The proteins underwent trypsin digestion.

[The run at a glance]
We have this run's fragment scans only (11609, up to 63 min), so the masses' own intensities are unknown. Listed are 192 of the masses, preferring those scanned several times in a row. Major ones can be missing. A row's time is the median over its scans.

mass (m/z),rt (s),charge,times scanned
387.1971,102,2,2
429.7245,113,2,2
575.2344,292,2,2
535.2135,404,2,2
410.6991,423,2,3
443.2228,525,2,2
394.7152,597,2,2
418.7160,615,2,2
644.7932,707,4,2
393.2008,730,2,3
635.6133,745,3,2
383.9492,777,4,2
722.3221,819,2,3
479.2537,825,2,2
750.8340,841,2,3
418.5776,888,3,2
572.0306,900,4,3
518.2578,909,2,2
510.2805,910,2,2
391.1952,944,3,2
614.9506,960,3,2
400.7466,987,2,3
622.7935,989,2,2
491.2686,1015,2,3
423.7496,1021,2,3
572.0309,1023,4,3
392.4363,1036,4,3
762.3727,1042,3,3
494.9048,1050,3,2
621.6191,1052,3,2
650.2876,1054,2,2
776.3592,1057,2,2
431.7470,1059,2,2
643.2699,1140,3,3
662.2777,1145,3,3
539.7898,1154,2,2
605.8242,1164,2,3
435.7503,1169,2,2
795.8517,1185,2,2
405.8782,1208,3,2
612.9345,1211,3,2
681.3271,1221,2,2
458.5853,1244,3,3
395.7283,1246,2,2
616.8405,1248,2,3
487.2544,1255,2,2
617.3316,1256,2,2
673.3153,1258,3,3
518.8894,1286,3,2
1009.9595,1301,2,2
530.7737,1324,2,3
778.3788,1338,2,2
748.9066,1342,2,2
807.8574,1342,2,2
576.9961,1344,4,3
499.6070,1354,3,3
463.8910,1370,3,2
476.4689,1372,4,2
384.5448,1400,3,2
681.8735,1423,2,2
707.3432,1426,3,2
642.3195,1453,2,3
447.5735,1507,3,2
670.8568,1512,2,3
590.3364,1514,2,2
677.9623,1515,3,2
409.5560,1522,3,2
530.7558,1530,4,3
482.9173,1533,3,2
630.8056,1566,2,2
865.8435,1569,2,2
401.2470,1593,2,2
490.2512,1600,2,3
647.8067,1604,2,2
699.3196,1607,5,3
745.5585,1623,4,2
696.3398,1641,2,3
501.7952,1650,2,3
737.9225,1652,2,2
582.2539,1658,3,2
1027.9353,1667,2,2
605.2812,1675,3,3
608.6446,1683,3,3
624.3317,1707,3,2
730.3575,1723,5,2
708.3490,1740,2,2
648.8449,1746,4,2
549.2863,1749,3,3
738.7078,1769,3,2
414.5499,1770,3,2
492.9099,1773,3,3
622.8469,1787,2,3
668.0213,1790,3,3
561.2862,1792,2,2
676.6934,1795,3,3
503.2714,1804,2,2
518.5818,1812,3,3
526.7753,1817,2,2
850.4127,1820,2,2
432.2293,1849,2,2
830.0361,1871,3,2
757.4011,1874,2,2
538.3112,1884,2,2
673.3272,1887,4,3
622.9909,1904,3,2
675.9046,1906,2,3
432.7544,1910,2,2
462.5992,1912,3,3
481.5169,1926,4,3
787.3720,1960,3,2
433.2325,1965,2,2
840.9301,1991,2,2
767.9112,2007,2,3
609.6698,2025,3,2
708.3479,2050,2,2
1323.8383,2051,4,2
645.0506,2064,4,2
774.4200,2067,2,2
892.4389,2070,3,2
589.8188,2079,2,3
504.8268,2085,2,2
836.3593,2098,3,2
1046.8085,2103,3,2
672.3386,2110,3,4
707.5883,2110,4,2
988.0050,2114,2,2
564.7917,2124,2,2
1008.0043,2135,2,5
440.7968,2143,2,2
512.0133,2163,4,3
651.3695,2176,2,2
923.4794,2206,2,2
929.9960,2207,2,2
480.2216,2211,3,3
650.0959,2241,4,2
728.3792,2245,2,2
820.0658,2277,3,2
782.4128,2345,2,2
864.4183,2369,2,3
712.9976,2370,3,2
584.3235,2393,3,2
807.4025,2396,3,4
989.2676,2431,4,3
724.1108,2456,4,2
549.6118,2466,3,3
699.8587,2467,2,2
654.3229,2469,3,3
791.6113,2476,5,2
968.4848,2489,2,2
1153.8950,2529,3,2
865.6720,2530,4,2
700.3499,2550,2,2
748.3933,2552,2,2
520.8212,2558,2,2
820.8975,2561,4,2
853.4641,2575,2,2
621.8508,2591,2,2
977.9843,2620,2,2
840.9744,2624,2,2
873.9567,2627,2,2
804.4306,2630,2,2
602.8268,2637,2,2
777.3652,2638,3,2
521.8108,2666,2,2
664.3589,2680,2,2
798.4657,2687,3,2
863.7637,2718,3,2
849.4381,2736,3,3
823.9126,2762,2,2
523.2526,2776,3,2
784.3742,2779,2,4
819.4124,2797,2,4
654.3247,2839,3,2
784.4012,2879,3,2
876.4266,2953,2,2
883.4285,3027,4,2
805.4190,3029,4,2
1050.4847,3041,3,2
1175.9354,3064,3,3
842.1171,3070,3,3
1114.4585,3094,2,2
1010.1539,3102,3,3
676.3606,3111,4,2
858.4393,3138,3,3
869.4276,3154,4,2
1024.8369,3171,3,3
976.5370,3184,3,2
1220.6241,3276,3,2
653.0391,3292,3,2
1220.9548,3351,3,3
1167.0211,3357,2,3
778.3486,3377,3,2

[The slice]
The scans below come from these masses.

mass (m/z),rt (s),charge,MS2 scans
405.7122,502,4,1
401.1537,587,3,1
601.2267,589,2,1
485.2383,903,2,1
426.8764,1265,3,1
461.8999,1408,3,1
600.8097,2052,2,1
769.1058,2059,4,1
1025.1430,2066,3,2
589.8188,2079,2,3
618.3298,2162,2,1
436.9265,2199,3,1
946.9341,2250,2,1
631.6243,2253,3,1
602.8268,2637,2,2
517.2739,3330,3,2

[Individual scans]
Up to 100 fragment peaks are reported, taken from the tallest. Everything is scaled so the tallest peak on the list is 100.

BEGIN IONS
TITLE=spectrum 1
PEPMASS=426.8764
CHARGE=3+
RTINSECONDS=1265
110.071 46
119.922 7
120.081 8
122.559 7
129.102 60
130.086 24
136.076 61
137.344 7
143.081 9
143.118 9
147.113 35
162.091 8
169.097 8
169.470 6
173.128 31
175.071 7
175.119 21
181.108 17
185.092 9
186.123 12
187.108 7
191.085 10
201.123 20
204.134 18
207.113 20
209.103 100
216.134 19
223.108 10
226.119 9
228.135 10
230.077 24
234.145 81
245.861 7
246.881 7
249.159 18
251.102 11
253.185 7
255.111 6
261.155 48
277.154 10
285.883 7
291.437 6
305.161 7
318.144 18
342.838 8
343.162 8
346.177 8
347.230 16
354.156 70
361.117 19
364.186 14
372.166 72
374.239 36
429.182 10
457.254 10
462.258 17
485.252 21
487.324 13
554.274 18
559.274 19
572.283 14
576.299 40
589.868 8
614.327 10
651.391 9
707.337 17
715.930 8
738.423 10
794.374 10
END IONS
Assigned peaks: 110.071 is imm H | 129.102 is y(1)-H2O | 130.086 is y(1)-NH3 | 136.076 is imm Y | 147.113 is y(1) | 173.128 is LS-CO internal | 181.108 is a(2) | 201.123 is LS internal | 209.103 is b(2) | 216.134 is y(2)-H2O | 230.077 is ND internal | 234.145 is y(2) | 249.159 is YL-CO internal | 277.154 is YL internal | 343.162 is b(6)-H2O 2+ | 346.177 is YLS-H2O internal | 347.230 is y(3) | 354.156 is b(3)-H2O | 361.117 is MND internal | 364.186 is YLS internal | 372.166 is b(3) | 457.254 is a(4) | 462.258 is y(4) | 485.252 is b(4) | 554.274 is b(5)-H2O | 559.274 is y(5)-NH3 | 572.283 is b(5) | 576.299 is y(5) | 707.337 is y(6) | 794.374 is y(7)
Peptide: HAYLSMNDISK
Chance of being right: 0.99

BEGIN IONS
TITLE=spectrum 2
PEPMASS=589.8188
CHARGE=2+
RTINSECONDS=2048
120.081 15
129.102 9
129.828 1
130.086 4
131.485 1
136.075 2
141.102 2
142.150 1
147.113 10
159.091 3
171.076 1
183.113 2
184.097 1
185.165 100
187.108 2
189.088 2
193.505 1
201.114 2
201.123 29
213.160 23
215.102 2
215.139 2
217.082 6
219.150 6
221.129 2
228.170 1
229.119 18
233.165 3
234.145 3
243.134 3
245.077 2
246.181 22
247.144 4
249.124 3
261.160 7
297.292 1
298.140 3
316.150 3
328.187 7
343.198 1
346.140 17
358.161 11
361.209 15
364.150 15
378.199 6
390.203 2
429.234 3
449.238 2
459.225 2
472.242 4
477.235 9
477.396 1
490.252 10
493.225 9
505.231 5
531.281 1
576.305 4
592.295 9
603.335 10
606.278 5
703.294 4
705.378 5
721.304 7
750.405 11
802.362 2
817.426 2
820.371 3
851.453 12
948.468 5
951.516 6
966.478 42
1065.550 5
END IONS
Assigned peaks: 120.081 is imm F | 129.102 is y(1)-H2O | 130.086 is y(1)-NH3 | 147.113 is y(1) | 185.165 is a(2) | 187.108 is VD-CO internal | 189.088 is DT-CO internal | 213.160 is b(2) | 215.102 is VD internal | 215.139 is LE-CO internal | 217.082 is DT internal | 221.129 is TF-CO internal | 228.170 is y(2)-H2O | 233.165 is FL-CO internal | 243.134 is LE internal | 245.077 is ED internal | 246.181 is y(2) | 249.124 is TF internal | 261.160 is FL internal | 298.140 is VDT-H2O internal | 316.150 is VDT internal | 328.187 is b(3) | 343.198 is y(3)-H2O | 346.140 is DTF-H2O internal | 358.161 is LED internal | 361.209 is y(3) | 364.150 is DTF internal | 390.203 is FLE internal | 429.234 is b(4) | 472.242 is y(4)-H2O | 477.235 is DTFL internal | 490.252 is y(4) | 505.231 is FLED internal | 576.305 is b(5) | 603.335 is y(5) | 750.405 is y(6) | 851.453 is y(7) | 948.468 is y(8)-H2O | 966.478 is y(8) | 1065.550 is y(9)
Peptide: LVDTFLEDVK
Chance of being right: 0.99

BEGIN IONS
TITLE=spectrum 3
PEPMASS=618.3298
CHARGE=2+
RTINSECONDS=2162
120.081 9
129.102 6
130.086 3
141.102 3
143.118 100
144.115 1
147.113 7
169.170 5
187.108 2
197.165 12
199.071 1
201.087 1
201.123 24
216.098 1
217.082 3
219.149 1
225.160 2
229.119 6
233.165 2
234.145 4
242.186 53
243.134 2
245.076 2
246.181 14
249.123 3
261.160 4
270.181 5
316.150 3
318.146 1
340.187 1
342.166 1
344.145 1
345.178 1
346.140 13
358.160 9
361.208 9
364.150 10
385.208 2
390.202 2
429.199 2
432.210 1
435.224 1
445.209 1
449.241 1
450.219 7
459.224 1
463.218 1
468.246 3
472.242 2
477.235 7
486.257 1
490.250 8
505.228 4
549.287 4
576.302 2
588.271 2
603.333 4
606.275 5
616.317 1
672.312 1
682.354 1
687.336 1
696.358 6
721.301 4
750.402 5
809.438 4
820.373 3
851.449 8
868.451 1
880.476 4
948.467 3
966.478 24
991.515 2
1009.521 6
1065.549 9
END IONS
Against scan 2, this peptide measures about 57.02 Da heavier. Shared peaks include that scan's y(2), y(3), y(4), y(5), y(6), y(7), y(8) and y(9). Shifted by that mass: scan 2's b(2) to 270.181, b(3) to 385.208, b(4) to 486.257.
Assigned peaks: 120.081 is imm F | 129.102 is y(1)-H2O | 130.086 is y(1)-NH3 | 143.118 is a(1) | 147.113 is y(1) | 199.071 is DT-H2O internal | 217.082 is DT internal | 233.165 is FL-CO internal | 242.186 is a(2) | 243.134 is LE internal | 245.076 is ED internal | 246.181 is y(2) | 249.123 is TF internal | 261.160 is FL internal | 270.181 is b(2) | 316.150 is VDT internal | 344.145 is EDV internal | 346.140 is DTF-H2O internal | 358.160 is LED internal | 361.208 is y(3) | 364.150 is DTF internal | 385.208 is b(3) | 390.202 is FLE internal | 463.218 is VDTF internal | 468.246 is b(4)-H2O | 472.242 is y(4)-H2O | 477.235 is DTFL internal | 486.257 is b(4) | 490.250 is y(4) | 505.228 is FLED internal | 603.333 is y(5) | 750.402 is y(6) | 851.449 is y(7) | 948.467 is y(8)-H2O | 966.478 is y(8) | 1065.549 is y(9)
Peptide: [+57.0215]-LVDTFLEDVK
Chance of being right: 0.90

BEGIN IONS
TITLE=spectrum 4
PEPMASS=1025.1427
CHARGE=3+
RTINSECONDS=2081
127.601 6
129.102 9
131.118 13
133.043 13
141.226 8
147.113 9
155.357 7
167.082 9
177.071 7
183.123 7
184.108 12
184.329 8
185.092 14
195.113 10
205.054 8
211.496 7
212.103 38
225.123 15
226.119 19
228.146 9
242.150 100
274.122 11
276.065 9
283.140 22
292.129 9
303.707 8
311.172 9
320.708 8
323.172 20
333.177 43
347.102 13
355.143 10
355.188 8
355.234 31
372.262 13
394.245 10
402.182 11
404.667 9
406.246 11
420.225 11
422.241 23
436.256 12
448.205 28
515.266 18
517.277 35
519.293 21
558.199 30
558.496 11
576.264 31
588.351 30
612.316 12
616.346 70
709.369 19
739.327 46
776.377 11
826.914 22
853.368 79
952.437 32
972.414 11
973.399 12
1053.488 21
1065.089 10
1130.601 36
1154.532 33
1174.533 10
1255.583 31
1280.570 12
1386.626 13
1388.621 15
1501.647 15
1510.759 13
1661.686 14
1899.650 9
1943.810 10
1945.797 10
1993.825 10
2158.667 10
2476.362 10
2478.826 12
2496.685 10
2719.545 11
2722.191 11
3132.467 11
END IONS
Assigned peaks: 129.102 is y(1)-H2O | 133.043 is imm C(cam) | 147.113 is y(1) | 184.108 is PN-CO internal | 195.113 is PP internal | 212.103 is PN internal | 225.123 is b(2)-NH3 | 226.119 is PQ internal | 242.150 is b(2) | 274.122 is LC[+57.0215] internal | 276.065 is C[+57.0215]D internal | 283.140 is PNA internal | 292.129 is YQ internal | 311.172 is VPN internal | 323.172 is PPQ internal | 333.177 is y(3) | 347.102 is AC[+57.0215]D internal | 355.143 is C[+57.0215]PP internal | 355.234 is b(3) | 402.182 is QLC[+57.0215] internal | 420.225 is PPPQ internal | 422.241 is PPQV internal | 448.205 is y(4) | 515.266 is b(4) | 517.277 is PPPPQ internal | 519.293 is PPPQV internal | 558.199 is PNAC[+57.0215]D internal | 576.264 is y(5) | 612.316 is b(5) | 616.346 is PPPPQV internal | 709.369 is b(6) | 739.327 is y(6) | 853.368 is y(7) | 952.437 is y(8) | 972.414 is y(17) 2+ | 1053.488 is y(9) | 1130.601 is b(10) | 1154.532 is y(10) | 1255.583 is y(11) | 1386.626 is y(12) | 1501.647 is y(13) | 1661.686 is y(14) | 1943.810 is y(17)
Peptide: IQLC[+57.0215]PPPPQVPNAC[+57.0215]DMTTTVNYQDGEK
Chance of being right: 0.99

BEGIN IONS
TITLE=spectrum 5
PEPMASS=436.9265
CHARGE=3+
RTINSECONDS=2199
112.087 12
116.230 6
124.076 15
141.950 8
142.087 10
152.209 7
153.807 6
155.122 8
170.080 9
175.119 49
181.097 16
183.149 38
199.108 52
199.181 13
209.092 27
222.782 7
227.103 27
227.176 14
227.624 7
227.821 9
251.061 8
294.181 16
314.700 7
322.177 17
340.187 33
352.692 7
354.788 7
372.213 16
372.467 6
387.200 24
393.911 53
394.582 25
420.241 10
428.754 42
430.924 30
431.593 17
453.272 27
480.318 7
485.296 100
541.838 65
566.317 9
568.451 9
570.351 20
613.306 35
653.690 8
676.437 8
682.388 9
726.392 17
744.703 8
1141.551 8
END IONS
Assigned peaks: none made
Peptide: not identified

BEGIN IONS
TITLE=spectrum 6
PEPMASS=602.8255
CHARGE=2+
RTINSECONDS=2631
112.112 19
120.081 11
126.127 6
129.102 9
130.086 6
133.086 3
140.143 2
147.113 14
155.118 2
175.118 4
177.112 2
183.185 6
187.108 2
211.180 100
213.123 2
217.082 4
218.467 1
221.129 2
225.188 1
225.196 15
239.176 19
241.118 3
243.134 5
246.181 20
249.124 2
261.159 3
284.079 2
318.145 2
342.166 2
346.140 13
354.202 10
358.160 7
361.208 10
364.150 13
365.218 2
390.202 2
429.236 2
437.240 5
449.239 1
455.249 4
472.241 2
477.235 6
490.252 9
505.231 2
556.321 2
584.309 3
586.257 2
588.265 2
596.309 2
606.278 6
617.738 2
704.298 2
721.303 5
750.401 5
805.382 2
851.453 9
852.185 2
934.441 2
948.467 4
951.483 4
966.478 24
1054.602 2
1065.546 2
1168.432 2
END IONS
Relative to scan 2, the neutral mass is about 26.01 Da heavier. Recurring here: scan 2's y(1), y(2), y(3), y(4), y(6), y(7), y(8) and y(9). Moved by the same mass: scan 2's b(2) to 239.176, b(3) to 354.202, b(4) to 455.249.
Assigned peaks: 112.112 is a(1) | 120.081 is imm F | 129.102 is y(1)-H2O | 130.086 is y(1)-NH3 | 147.113 is y(1) | 211.180 is a(2) | 217.082 is DT internal | 221.129 is TF-CO internal | 239.176 is b(2) | 243.134 is LE internal | 246.181 is y(2) | 249.124 is TF internal | 261.159 is FL internal | 346.140 is DTF-H2O internal | 354.202 is b(3) | 358.160 is LED internal | 361.208 is y(3) | 364.150 is DTF internal | 390.202 is FLE internal | 437.240 is b(4)-H2O | 455.249 is b(4) | 472.241 is y(4)-H2O | 477.235 is DTFL internal | 490.252 is y(4) | 505.231 is FLED internal | 584.309 is b(5)-H2O | 750.401 is y(6) | 851.453 is y(7) | 948.467 is y(8)-H2O | 966.478 is y(8) | 1065.546 is y(9)
Peptide: [+26.0157]-LVDTFLEDVK
Chance of being right: 0.85
Runners-up: none of these 0.15

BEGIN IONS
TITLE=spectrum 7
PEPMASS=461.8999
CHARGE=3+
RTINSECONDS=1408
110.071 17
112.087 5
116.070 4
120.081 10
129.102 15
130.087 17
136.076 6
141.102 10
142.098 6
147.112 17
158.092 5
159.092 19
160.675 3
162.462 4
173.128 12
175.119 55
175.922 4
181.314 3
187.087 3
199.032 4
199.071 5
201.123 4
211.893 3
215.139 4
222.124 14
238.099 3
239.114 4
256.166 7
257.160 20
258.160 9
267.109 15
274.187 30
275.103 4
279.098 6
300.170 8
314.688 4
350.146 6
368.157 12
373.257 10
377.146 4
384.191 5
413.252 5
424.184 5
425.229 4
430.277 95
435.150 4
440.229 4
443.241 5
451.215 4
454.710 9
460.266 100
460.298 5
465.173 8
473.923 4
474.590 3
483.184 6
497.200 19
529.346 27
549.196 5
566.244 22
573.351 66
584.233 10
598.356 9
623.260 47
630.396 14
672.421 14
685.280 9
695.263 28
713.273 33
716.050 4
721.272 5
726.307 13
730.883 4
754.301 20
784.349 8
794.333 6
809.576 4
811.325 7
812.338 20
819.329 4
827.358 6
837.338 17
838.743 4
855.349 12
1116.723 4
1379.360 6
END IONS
Assigned peaks: 112.087 is imm R-NH3 | 136.076 is imm Y | 158.092 is y(1)-NH3 | 175.119 is y(1) | 256.166 is VGV internal | 257.160 is y(2)-NH3 | 274.187 is y(2) | 373.257 is y(3) | 413.252 is y(4)-NH3 | 430.277 is y(4) | 451.215 is b(3) | 529.346 is y(5) | 566.244 is b(4) | 623.260 is b(5) | 630.396 is y(6) | 726.307 is a(6) | 754.301 is b(6) | 827.358 is a(7) | 837.338 is b(7)-H2O | 855.349 is b(7)
Peptide: RYMDGMTVGVVR
Chance of being right: 0.99

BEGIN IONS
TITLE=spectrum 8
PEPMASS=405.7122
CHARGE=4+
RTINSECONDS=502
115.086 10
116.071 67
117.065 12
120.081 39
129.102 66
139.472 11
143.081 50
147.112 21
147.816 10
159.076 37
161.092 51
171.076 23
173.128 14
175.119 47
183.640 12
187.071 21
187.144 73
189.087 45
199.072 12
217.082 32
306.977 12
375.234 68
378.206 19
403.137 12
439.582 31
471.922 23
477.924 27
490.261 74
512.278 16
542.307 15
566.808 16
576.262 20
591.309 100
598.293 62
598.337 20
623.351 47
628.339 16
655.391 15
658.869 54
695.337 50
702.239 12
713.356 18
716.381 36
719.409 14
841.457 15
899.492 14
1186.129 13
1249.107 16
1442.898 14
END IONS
Assigned peaks: 159.076 is DA-CO internal | 161.092 is a(2) | 171.076 is b(2)-H2O | 175.119 is y(1) | 187.071 is DA internal | 189.087 is b(2) | 199.072 is TD-H2O internal | 217.082 is TD internal | 375.234 is y(3) | 378.206 is y(9) 3+ | 439.582 is y(11) 3+ | 477.924 is y(12) 3+ | 490.261 is y(4) | 542.307 is RQEK internal | 566.808 is y(9) 2+ | 591.309 is y(5) | 623.351 is y(10) 2+ | 658.869 is y(11) 2+ | 716.381 is y(12) 2+ | 719.409 is y(6)
Peptide: STDALRQEKTDTVR
Chance of being right: 0.99

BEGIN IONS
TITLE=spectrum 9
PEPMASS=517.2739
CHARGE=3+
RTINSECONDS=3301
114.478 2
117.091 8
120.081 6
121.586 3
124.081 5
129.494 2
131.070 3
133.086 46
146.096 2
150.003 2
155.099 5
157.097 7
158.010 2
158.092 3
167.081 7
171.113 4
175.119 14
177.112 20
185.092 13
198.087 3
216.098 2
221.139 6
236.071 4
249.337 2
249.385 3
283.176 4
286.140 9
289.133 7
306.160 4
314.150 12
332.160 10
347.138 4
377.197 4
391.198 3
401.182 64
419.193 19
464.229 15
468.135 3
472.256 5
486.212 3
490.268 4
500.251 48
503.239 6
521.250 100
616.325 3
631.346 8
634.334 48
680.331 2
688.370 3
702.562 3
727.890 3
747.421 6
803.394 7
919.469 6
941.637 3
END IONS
Assigned peaks: 120.081 is imm F | 157.097 is a(2) | 158.092 is y(1)-NH3 | 167.081 is b(2)-H2O | 171.113 is LG internal | 175.119 is y(1) | 185.092 is b(2) | 198.087 is GSA-H2O internal | 216.098 is GSA internal | 286.140 is LGD internal | 289.133 is y(2)-NH3 | 306.160 is y(2) | 314.150 is b(3)-H2O | 332.160 is b(3) | 347.138 is GSAM internal | 377.197 is y(3) | 391.198 is a(4) | 401.182 is b(4)-H2O | 419.193 is b(4) | 464.229 is y(4) | 500.251 is b(5)-H2O | 503.239 is y(5)-H2O | 521.250 is y(5) | 616.325 is y(6)-H2O | 631.346 is b(6) | 634.334 is y(6) | 688.370 is b(7) | 747.421 is y(7) | 803.394 is b(8) | 919.469 is y(9)
Peptide: [+26.0157]-ASFSVLGDILGSAMR
Chance of being right: 0.90

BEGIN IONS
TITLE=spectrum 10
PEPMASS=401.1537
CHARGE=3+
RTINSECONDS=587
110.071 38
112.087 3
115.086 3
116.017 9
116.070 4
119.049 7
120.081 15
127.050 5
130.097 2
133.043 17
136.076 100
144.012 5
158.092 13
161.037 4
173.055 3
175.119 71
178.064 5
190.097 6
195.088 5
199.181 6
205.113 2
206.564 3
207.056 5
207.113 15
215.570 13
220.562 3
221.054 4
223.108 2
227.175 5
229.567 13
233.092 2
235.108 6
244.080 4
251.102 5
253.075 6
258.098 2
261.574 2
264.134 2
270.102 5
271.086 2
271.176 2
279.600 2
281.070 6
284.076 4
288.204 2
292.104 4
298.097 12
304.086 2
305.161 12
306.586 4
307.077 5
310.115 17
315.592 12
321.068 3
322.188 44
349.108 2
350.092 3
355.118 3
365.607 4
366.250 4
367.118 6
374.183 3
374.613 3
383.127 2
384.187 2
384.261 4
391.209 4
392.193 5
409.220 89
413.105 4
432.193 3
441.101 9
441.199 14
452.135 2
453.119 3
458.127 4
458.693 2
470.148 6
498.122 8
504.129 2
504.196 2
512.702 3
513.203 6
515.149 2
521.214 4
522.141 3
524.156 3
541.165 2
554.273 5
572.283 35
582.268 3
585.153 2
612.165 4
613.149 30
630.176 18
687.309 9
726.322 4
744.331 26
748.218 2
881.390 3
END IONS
Assigned peaks: 110.071 is imm H | 112.087 is imm R-NH3 | 120.081 is imm F | 133.043 is a(1) | 136.076 is imm Y | 158.092 is y(1)-NH3 | 173.055 is GD internal | 175.119 is y(1) | 195.088 is HG internal | 205.113 is y(3) 2+ | 207.113 is SF-CO internal | 220.562 is b(3)-H2O 2+ | 223.108 is YS-CO internal | 229.567 is b(3) 2+ | 233.092 is YS-H2O internal | 235.108 is SF internal | 251.102 is YS internal | 270.102 is C[+57.0215]H-CO internal | 298.097 is C[+57.0215]H internal | 305.161 is y(2)-NH3 | 306.586 is b(5)-H2O 2+ | 310.115 is HGD internal | 315.592 is b(5) 2+ | 321.068 is b(2) | 322.188 is y(2) | 355.118 is C[+57.0215]HG internal | 391.209 is y(3)-H2O | 392.193 is y(3)-NH3 | 409.220 is y(3) | 432.193 is y(7)-H2O 2+ | 441.199 is y(7) 2+ | 458.127 is b(3) | 470.148 is C[+57.0215]HGD internal | 512.702 is y(8)-NH3 2+ | 515.149 is b(4) | 521.214 is y(8) 2+ | 554.273 is y(4)-H2O | 572.283 is y(4) | 612.165 is b(5)-H2O | 630.176 is b(5) | 687.309 is y(5) | 726.322 is y(6)-H2O | 744.331 is y(6) | 881.390 is y(7)
Peptide: C[+57.0215]C[+57.0215]HGDYSFR
Chance of being right: 0.99

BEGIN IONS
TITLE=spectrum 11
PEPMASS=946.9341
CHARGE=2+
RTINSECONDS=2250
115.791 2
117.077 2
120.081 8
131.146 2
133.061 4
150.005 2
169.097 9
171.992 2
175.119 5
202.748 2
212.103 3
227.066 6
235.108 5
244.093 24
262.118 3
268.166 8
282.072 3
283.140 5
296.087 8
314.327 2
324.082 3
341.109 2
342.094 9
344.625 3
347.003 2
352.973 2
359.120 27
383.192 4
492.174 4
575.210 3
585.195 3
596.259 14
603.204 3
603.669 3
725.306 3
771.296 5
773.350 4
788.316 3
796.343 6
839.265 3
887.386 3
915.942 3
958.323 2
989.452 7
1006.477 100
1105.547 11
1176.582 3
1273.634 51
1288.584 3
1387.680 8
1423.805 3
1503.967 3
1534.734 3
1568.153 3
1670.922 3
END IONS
Assigned peaks: 120.081 is imm F | 169.097 is PA internal | 175.119 is y(1) | 212.103 is NP internal | 227.066 is b(2)-NH3 | 244.093 is b(2) | 262.118 is FN internal | 268.166 is PAV internal | 283.140 is NPA internal | 341.109 is b(3)-H2O | 342.094 is b(3)-NH3 | 359.120 is b(3) | 596.259 is y(4) | 603.204 is b(5)-NH3 | 725.306 is y(5) | 771.296 is b(7)-NH3 | 788.316 is b(7) | 796.343 is y(6) | 887.386 is b(8) | 989.452 is y(8)-NH3 | 1006.477 is y(8) | 1105.547 is y(9) | 1176.582 is y(10) | 1273.634 is y(11) | 1387.680 is y(12) | 1534.734 is y(13)
Peptide: DQDFNPAVPLAENFC[+57.0215]R
Chance of being right: 0.99

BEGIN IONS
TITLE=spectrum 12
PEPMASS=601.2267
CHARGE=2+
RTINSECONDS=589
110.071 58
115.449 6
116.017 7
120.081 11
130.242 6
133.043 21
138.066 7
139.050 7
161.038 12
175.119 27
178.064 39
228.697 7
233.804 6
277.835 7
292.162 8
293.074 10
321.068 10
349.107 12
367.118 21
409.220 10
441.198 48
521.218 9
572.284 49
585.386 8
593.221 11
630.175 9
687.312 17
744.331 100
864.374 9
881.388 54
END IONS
The same neutral mass as scan 10, in a different charge state and at about the same time. Shared peaks include scan 10's y(1), y(3), y(4), y(5), y(6), y(7), y(7) 2+ and y(8) 2+.
Assigned peaks: 110.071 is imm H | 120.081 is imm F | 133.043 is a(1) | 175.119 is y(1) | 293.074 is a(2) | 321.068 is b(2) | 409.220 is y(3) | 441.198 is y(7) 2+ | 521.218 is y(8) 2+ | 572.284 is y(4) | 630.175 is b(5) | 687.312 is y(5) | 744.331 is y(6) | 881.388 is y(7)
Peptide: C[+57.0215]C[+57.0215]HGDYSFR
Chance of being right: 0.99

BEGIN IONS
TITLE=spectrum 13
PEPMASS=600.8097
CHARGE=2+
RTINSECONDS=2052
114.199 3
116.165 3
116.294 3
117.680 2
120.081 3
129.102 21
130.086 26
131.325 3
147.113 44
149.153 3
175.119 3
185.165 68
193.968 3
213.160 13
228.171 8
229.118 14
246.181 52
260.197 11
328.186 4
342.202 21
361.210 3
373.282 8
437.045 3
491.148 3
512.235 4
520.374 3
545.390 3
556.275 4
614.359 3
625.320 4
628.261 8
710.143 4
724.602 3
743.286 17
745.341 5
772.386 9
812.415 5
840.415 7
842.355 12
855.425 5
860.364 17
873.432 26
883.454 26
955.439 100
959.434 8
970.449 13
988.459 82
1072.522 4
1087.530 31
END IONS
Compared with scan 2, the neutral mass is about 21.98 Da heavier. Shared peaks include that scan's b(2), b(3), y(1), y(2) and y(3). Moved by the same mass: that scan's y(4) to 512.235, y(5) to 625.320, y(6) to 772.386, y(7) to 873.432, y(8) to 988.459.
Assigned peaks: 120.081 is imm F | 129.102 is y(1)-H2O | 130.086 is y(1)-NH3 | 147.113 is y(1) | 185.165 is a(2) | 213.160 is b(2) | 228.171 is y(2)-H2O | 246.181 is y(2) | 328.186 is b(3) | 361.210 is y(3) | 512.235 is y(4) | 625.320 is y(5) | 772.386 is y(6) | 812.415 is a(7) | 840.415 is b(7) | 855.425 is y(7)-H2O | 873.432 is y(7) | 955.439 is b(8) | 970.449 is y(8)-H2O | 988.459 is y(8) | 1087.530 is y(9)
Peptide: LVDTFLEDVK + a sodium ion in place of a proton (+21.982 Da) (site open)
Chance of being right: 0.90

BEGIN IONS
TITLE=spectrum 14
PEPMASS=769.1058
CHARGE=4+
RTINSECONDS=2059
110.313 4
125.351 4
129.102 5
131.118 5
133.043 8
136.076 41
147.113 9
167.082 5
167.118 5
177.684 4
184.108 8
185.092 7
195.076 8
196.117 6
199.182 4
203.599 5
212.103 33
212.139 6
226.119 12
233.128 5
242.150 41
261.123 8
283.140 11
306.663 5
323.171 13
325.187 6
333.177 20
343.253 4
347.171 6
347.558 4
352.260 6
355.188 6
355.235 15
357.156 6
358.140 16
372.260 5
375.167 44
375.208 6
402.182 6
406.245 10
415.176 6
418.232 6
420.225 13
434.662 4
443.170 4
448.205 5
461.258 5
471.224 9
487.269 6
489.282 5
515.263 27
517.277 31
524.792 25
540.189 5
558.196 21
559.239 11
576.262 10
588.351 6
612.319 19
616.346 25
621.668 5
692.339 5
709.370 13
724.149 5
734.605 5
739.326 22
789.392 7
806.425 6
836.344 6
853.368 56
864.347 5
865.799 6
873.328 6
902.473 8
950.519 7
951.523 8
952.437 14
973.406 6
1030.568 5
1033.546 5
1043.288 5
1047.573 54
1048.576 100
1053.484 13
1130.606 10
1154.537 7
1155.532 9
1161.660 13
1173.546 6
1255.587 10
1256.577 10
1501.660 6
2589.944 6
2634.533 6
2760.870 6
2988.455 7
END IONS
Same neutral mass as scan 4, at another charge and at about the same time. The peaks in common include that scan's y(5), y(6), y(7), y(8), y(9), y(10), y(11) and y(13).
Assigned peaks: 129.102 is y(1)-H2O | 133.043 is imm C(cam) | 136.076 is imm Y | 147.113 is y(1) | 242.150 is b(2) | 283.140 is PNA internal | 323.171 is PPQ internal | 325.187 is PQV internal | 333.177 is y(3) | 355.235 is b(3) | 402.182 is QLC[+57.0215] internal | 420.225 is PPPQ internal | 443.170 is PNAC[+57.0215] internal | 448.205 is y(4) | 487.269 is a(4) | 515.263 is b(4) | 517.277 is PPPPQ internal | 558.196 is PNAC[+57.0215]D internal | 559.239 is y(5)-NH3 | 576.262 is y(5) | 612.319 is b(5) | 616.346 is PPPPQV internal | 692.339 is b(6)-NH3 | 709.370 is b(6) | 739.326 is y(6) | 789.392 is b(7)-NH3 | 806.425 is b(7) | 836.344 is y(7)-NH3 | 853.368 is y(7) | 952.437 is y(8) | 1053.484 is y(9) | 1130.606 is b(10) | 1154.537 is y(10) | 1155.532 is y(10) iso1 | 1255.587 is y(11) | 1501.660 is y(13)
Peptide: IQLC[+57.0215]PPPPQVPNAC[+57.0215]DMTTTVNYQDGEK
Chance of being right: 0.99

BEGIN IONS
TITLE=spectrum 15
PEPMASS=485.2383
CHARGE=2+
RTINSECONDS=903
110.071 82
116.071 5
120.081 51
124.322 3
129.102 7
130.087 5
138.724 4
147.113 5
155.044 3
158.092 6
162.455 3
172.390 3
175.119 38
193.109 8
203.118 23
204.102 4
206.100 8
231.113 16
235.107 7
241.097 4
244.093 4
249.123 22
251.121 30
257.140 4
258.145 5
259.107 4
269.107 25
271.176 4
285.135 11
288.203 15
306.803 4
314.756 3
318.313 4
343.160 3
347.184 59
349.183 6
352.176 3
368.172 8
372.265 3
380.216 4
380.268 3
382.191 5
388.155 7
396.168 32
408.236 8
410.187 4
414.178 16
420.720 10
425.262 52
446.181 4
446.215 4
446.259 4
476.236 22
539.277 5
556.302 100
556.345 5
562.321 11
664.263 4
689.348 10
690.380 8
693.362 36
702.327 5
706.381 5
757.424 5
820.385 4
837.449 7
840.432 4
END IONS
Assigned peaks: 110.071 is imm H | 120.081 is imm F | 158.092 is y(1)-NH3 | 175.119 is y(1) | 249.123 is a(2) | 257.140 is FH-CO internal | 259.107 is b(2)-H2O | 269.107 is HM internal | 271.176 is y(2)-NH3 | 285.135 is FH internal | 288.203 is y(2) | 347.184 is y(5) 2+ | 382.191 is MHL internal | 396.168 is b(3)-H2O | 408.236 is y(3)-NH3 | 414.178 is b(3) | 420.720 is y(6) 2+ | 425.262 is y(3) | 476.236 is precursor-H2O 2+ | 539.277 is y(4)-NH3 | 556.302 is y(4) | 664.263 is b(5)-H2O | 693.362 is y(5) | 840.432 is y(6)
Peptide: EFHMHLR
Chance of being right: 0.99

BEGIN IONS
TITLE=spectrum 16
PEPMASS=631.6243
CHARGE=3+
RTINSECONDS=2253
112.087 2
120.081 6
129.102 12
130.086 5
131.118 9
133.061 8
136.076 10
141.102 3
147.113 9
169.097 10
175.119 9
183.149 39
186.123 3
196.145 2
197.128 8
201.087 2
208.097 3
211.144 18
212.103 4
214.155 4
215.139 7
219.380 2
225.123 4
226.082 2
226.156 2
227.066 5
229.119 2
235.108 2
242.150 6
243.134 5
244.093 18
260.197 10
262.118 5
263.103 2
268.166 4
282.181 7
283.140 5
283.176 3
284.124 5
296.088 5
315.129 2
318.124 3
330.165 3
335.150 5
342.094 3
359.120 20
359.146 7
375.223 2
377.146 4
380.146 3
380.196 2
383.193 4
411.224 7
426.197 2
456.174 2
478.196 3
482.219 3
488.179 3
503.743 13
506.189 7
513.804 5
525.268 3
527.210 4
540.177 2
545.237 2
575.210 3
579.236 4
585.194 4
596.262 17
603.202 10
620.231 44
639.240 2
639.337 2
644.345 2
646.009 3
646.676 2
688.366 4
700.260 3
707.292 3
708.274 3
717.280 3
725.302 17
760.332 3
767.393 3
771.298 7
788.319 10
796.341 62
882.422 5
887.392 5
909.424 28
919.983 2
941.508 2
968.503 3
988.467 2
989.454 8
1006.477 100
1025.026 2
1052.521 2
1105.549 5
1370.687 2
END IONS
The same neutral mass as scan 11, at another charge and at about the same time. Recurring here: scan 11's b(7), b(8), y(1), y(4), y(5), y(6), y(8) and y(9).
Assigned peaks: 112.087 is imm R-NH3 | 120.081 is imm F | 141.102 is PA-CO internal | 169.097 is PA internal | 175.119 is y(1) | 183.149 is PL-CO internal | 197.128 is VP internal | 201.087 is AE internal | 211.144 is PL internal | 212.103 is NP internal | 226.082 is b(2)-H2O | 227.066 is b(2)-NH3 | 235.108 is DF-CO internal | 244.093 is b(2) | 262.118 is FN internal | 263.103 is DF internal | 268.166 is PAV internal | 282.181 is PLA internal | 283.140 is NPA internal | 315.129 is AEN internal | 318.124 is y(2)-NH3 | 335.150 is y(2) | 342.094 is b(3)-NH3 | 359.120 is b(3) | 377.146 is DFN internal | 411.224 is PLAE internal | 478.196 is a(4) | 482.219 is y(3) | 488.179 is b(4)-H2O | 503.743 is y(8) 2+ | 506.189 is b(4) | 525.268 is PLAEN internal | 579.236 is y(4)-NH3 | 596.262 is y(4) | 603.202 is b(5)-NH3 | 620.231 is b(5) | 700.260 is b(6)-NH3 | 707.292 is y(5)-H2O | 708.274 is y(5)-NH3 | 717.280 is b(6) | 725.302 is y(5) | 771.298 is b(7)-NH3 | 788.319 is b(7) | 796.341 is y(6) | 887.392 is b(8) | 909.424 is y(7) | 988.467 is y(8)-H2O | 989.454 is y(8)-NH3 | 1006.477 is y(8) | 1105.549 is y(9)
Peptide: DQDFNPAVPLAENFC[+57.0215]R
Chance of being right: 0.99

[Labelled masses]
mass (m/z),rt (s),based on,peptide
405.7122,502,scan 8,STDALRQEKTDTVR
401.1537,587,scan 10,C[+57.0215]C[+57.0215]HGDYSFR
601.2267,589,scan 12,C[+57.0215]C[+57.0215]HGDYSFR
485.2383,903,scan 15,EFHMHLR
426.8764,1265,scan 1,HAYLSMNDISK
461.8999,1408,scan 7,RYMDGMTVGVVR
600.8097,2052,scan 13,LVDTFLEDVK with a sodium ion in place of a proton (+21.982 Da); the site is not settled
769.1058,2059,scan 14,IQLC[+57.0215]PPPPQVPNAC[+57.0215]DMTTTVNYQDGEK
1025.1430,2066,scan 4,IQLC[+57.0215]PPPPQVPNAC[+57.0215]DMTTTVNYQDGEK
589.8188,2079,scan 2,LVDTFLEDVK
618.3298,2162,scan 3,[+57.0215]-LVDTFLEDVK
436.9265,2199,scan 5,unknown
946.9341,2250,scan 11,DQDFNPAVPLAENFC[+57.0215]R
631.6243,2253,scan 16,DQDFNPAVPLAENFC[+57.0215]R
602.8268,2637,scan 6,[+26.0157]-LVDTFLEDVK
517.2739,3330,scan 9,[+26.0157]-ASFSVLGDILGSAMR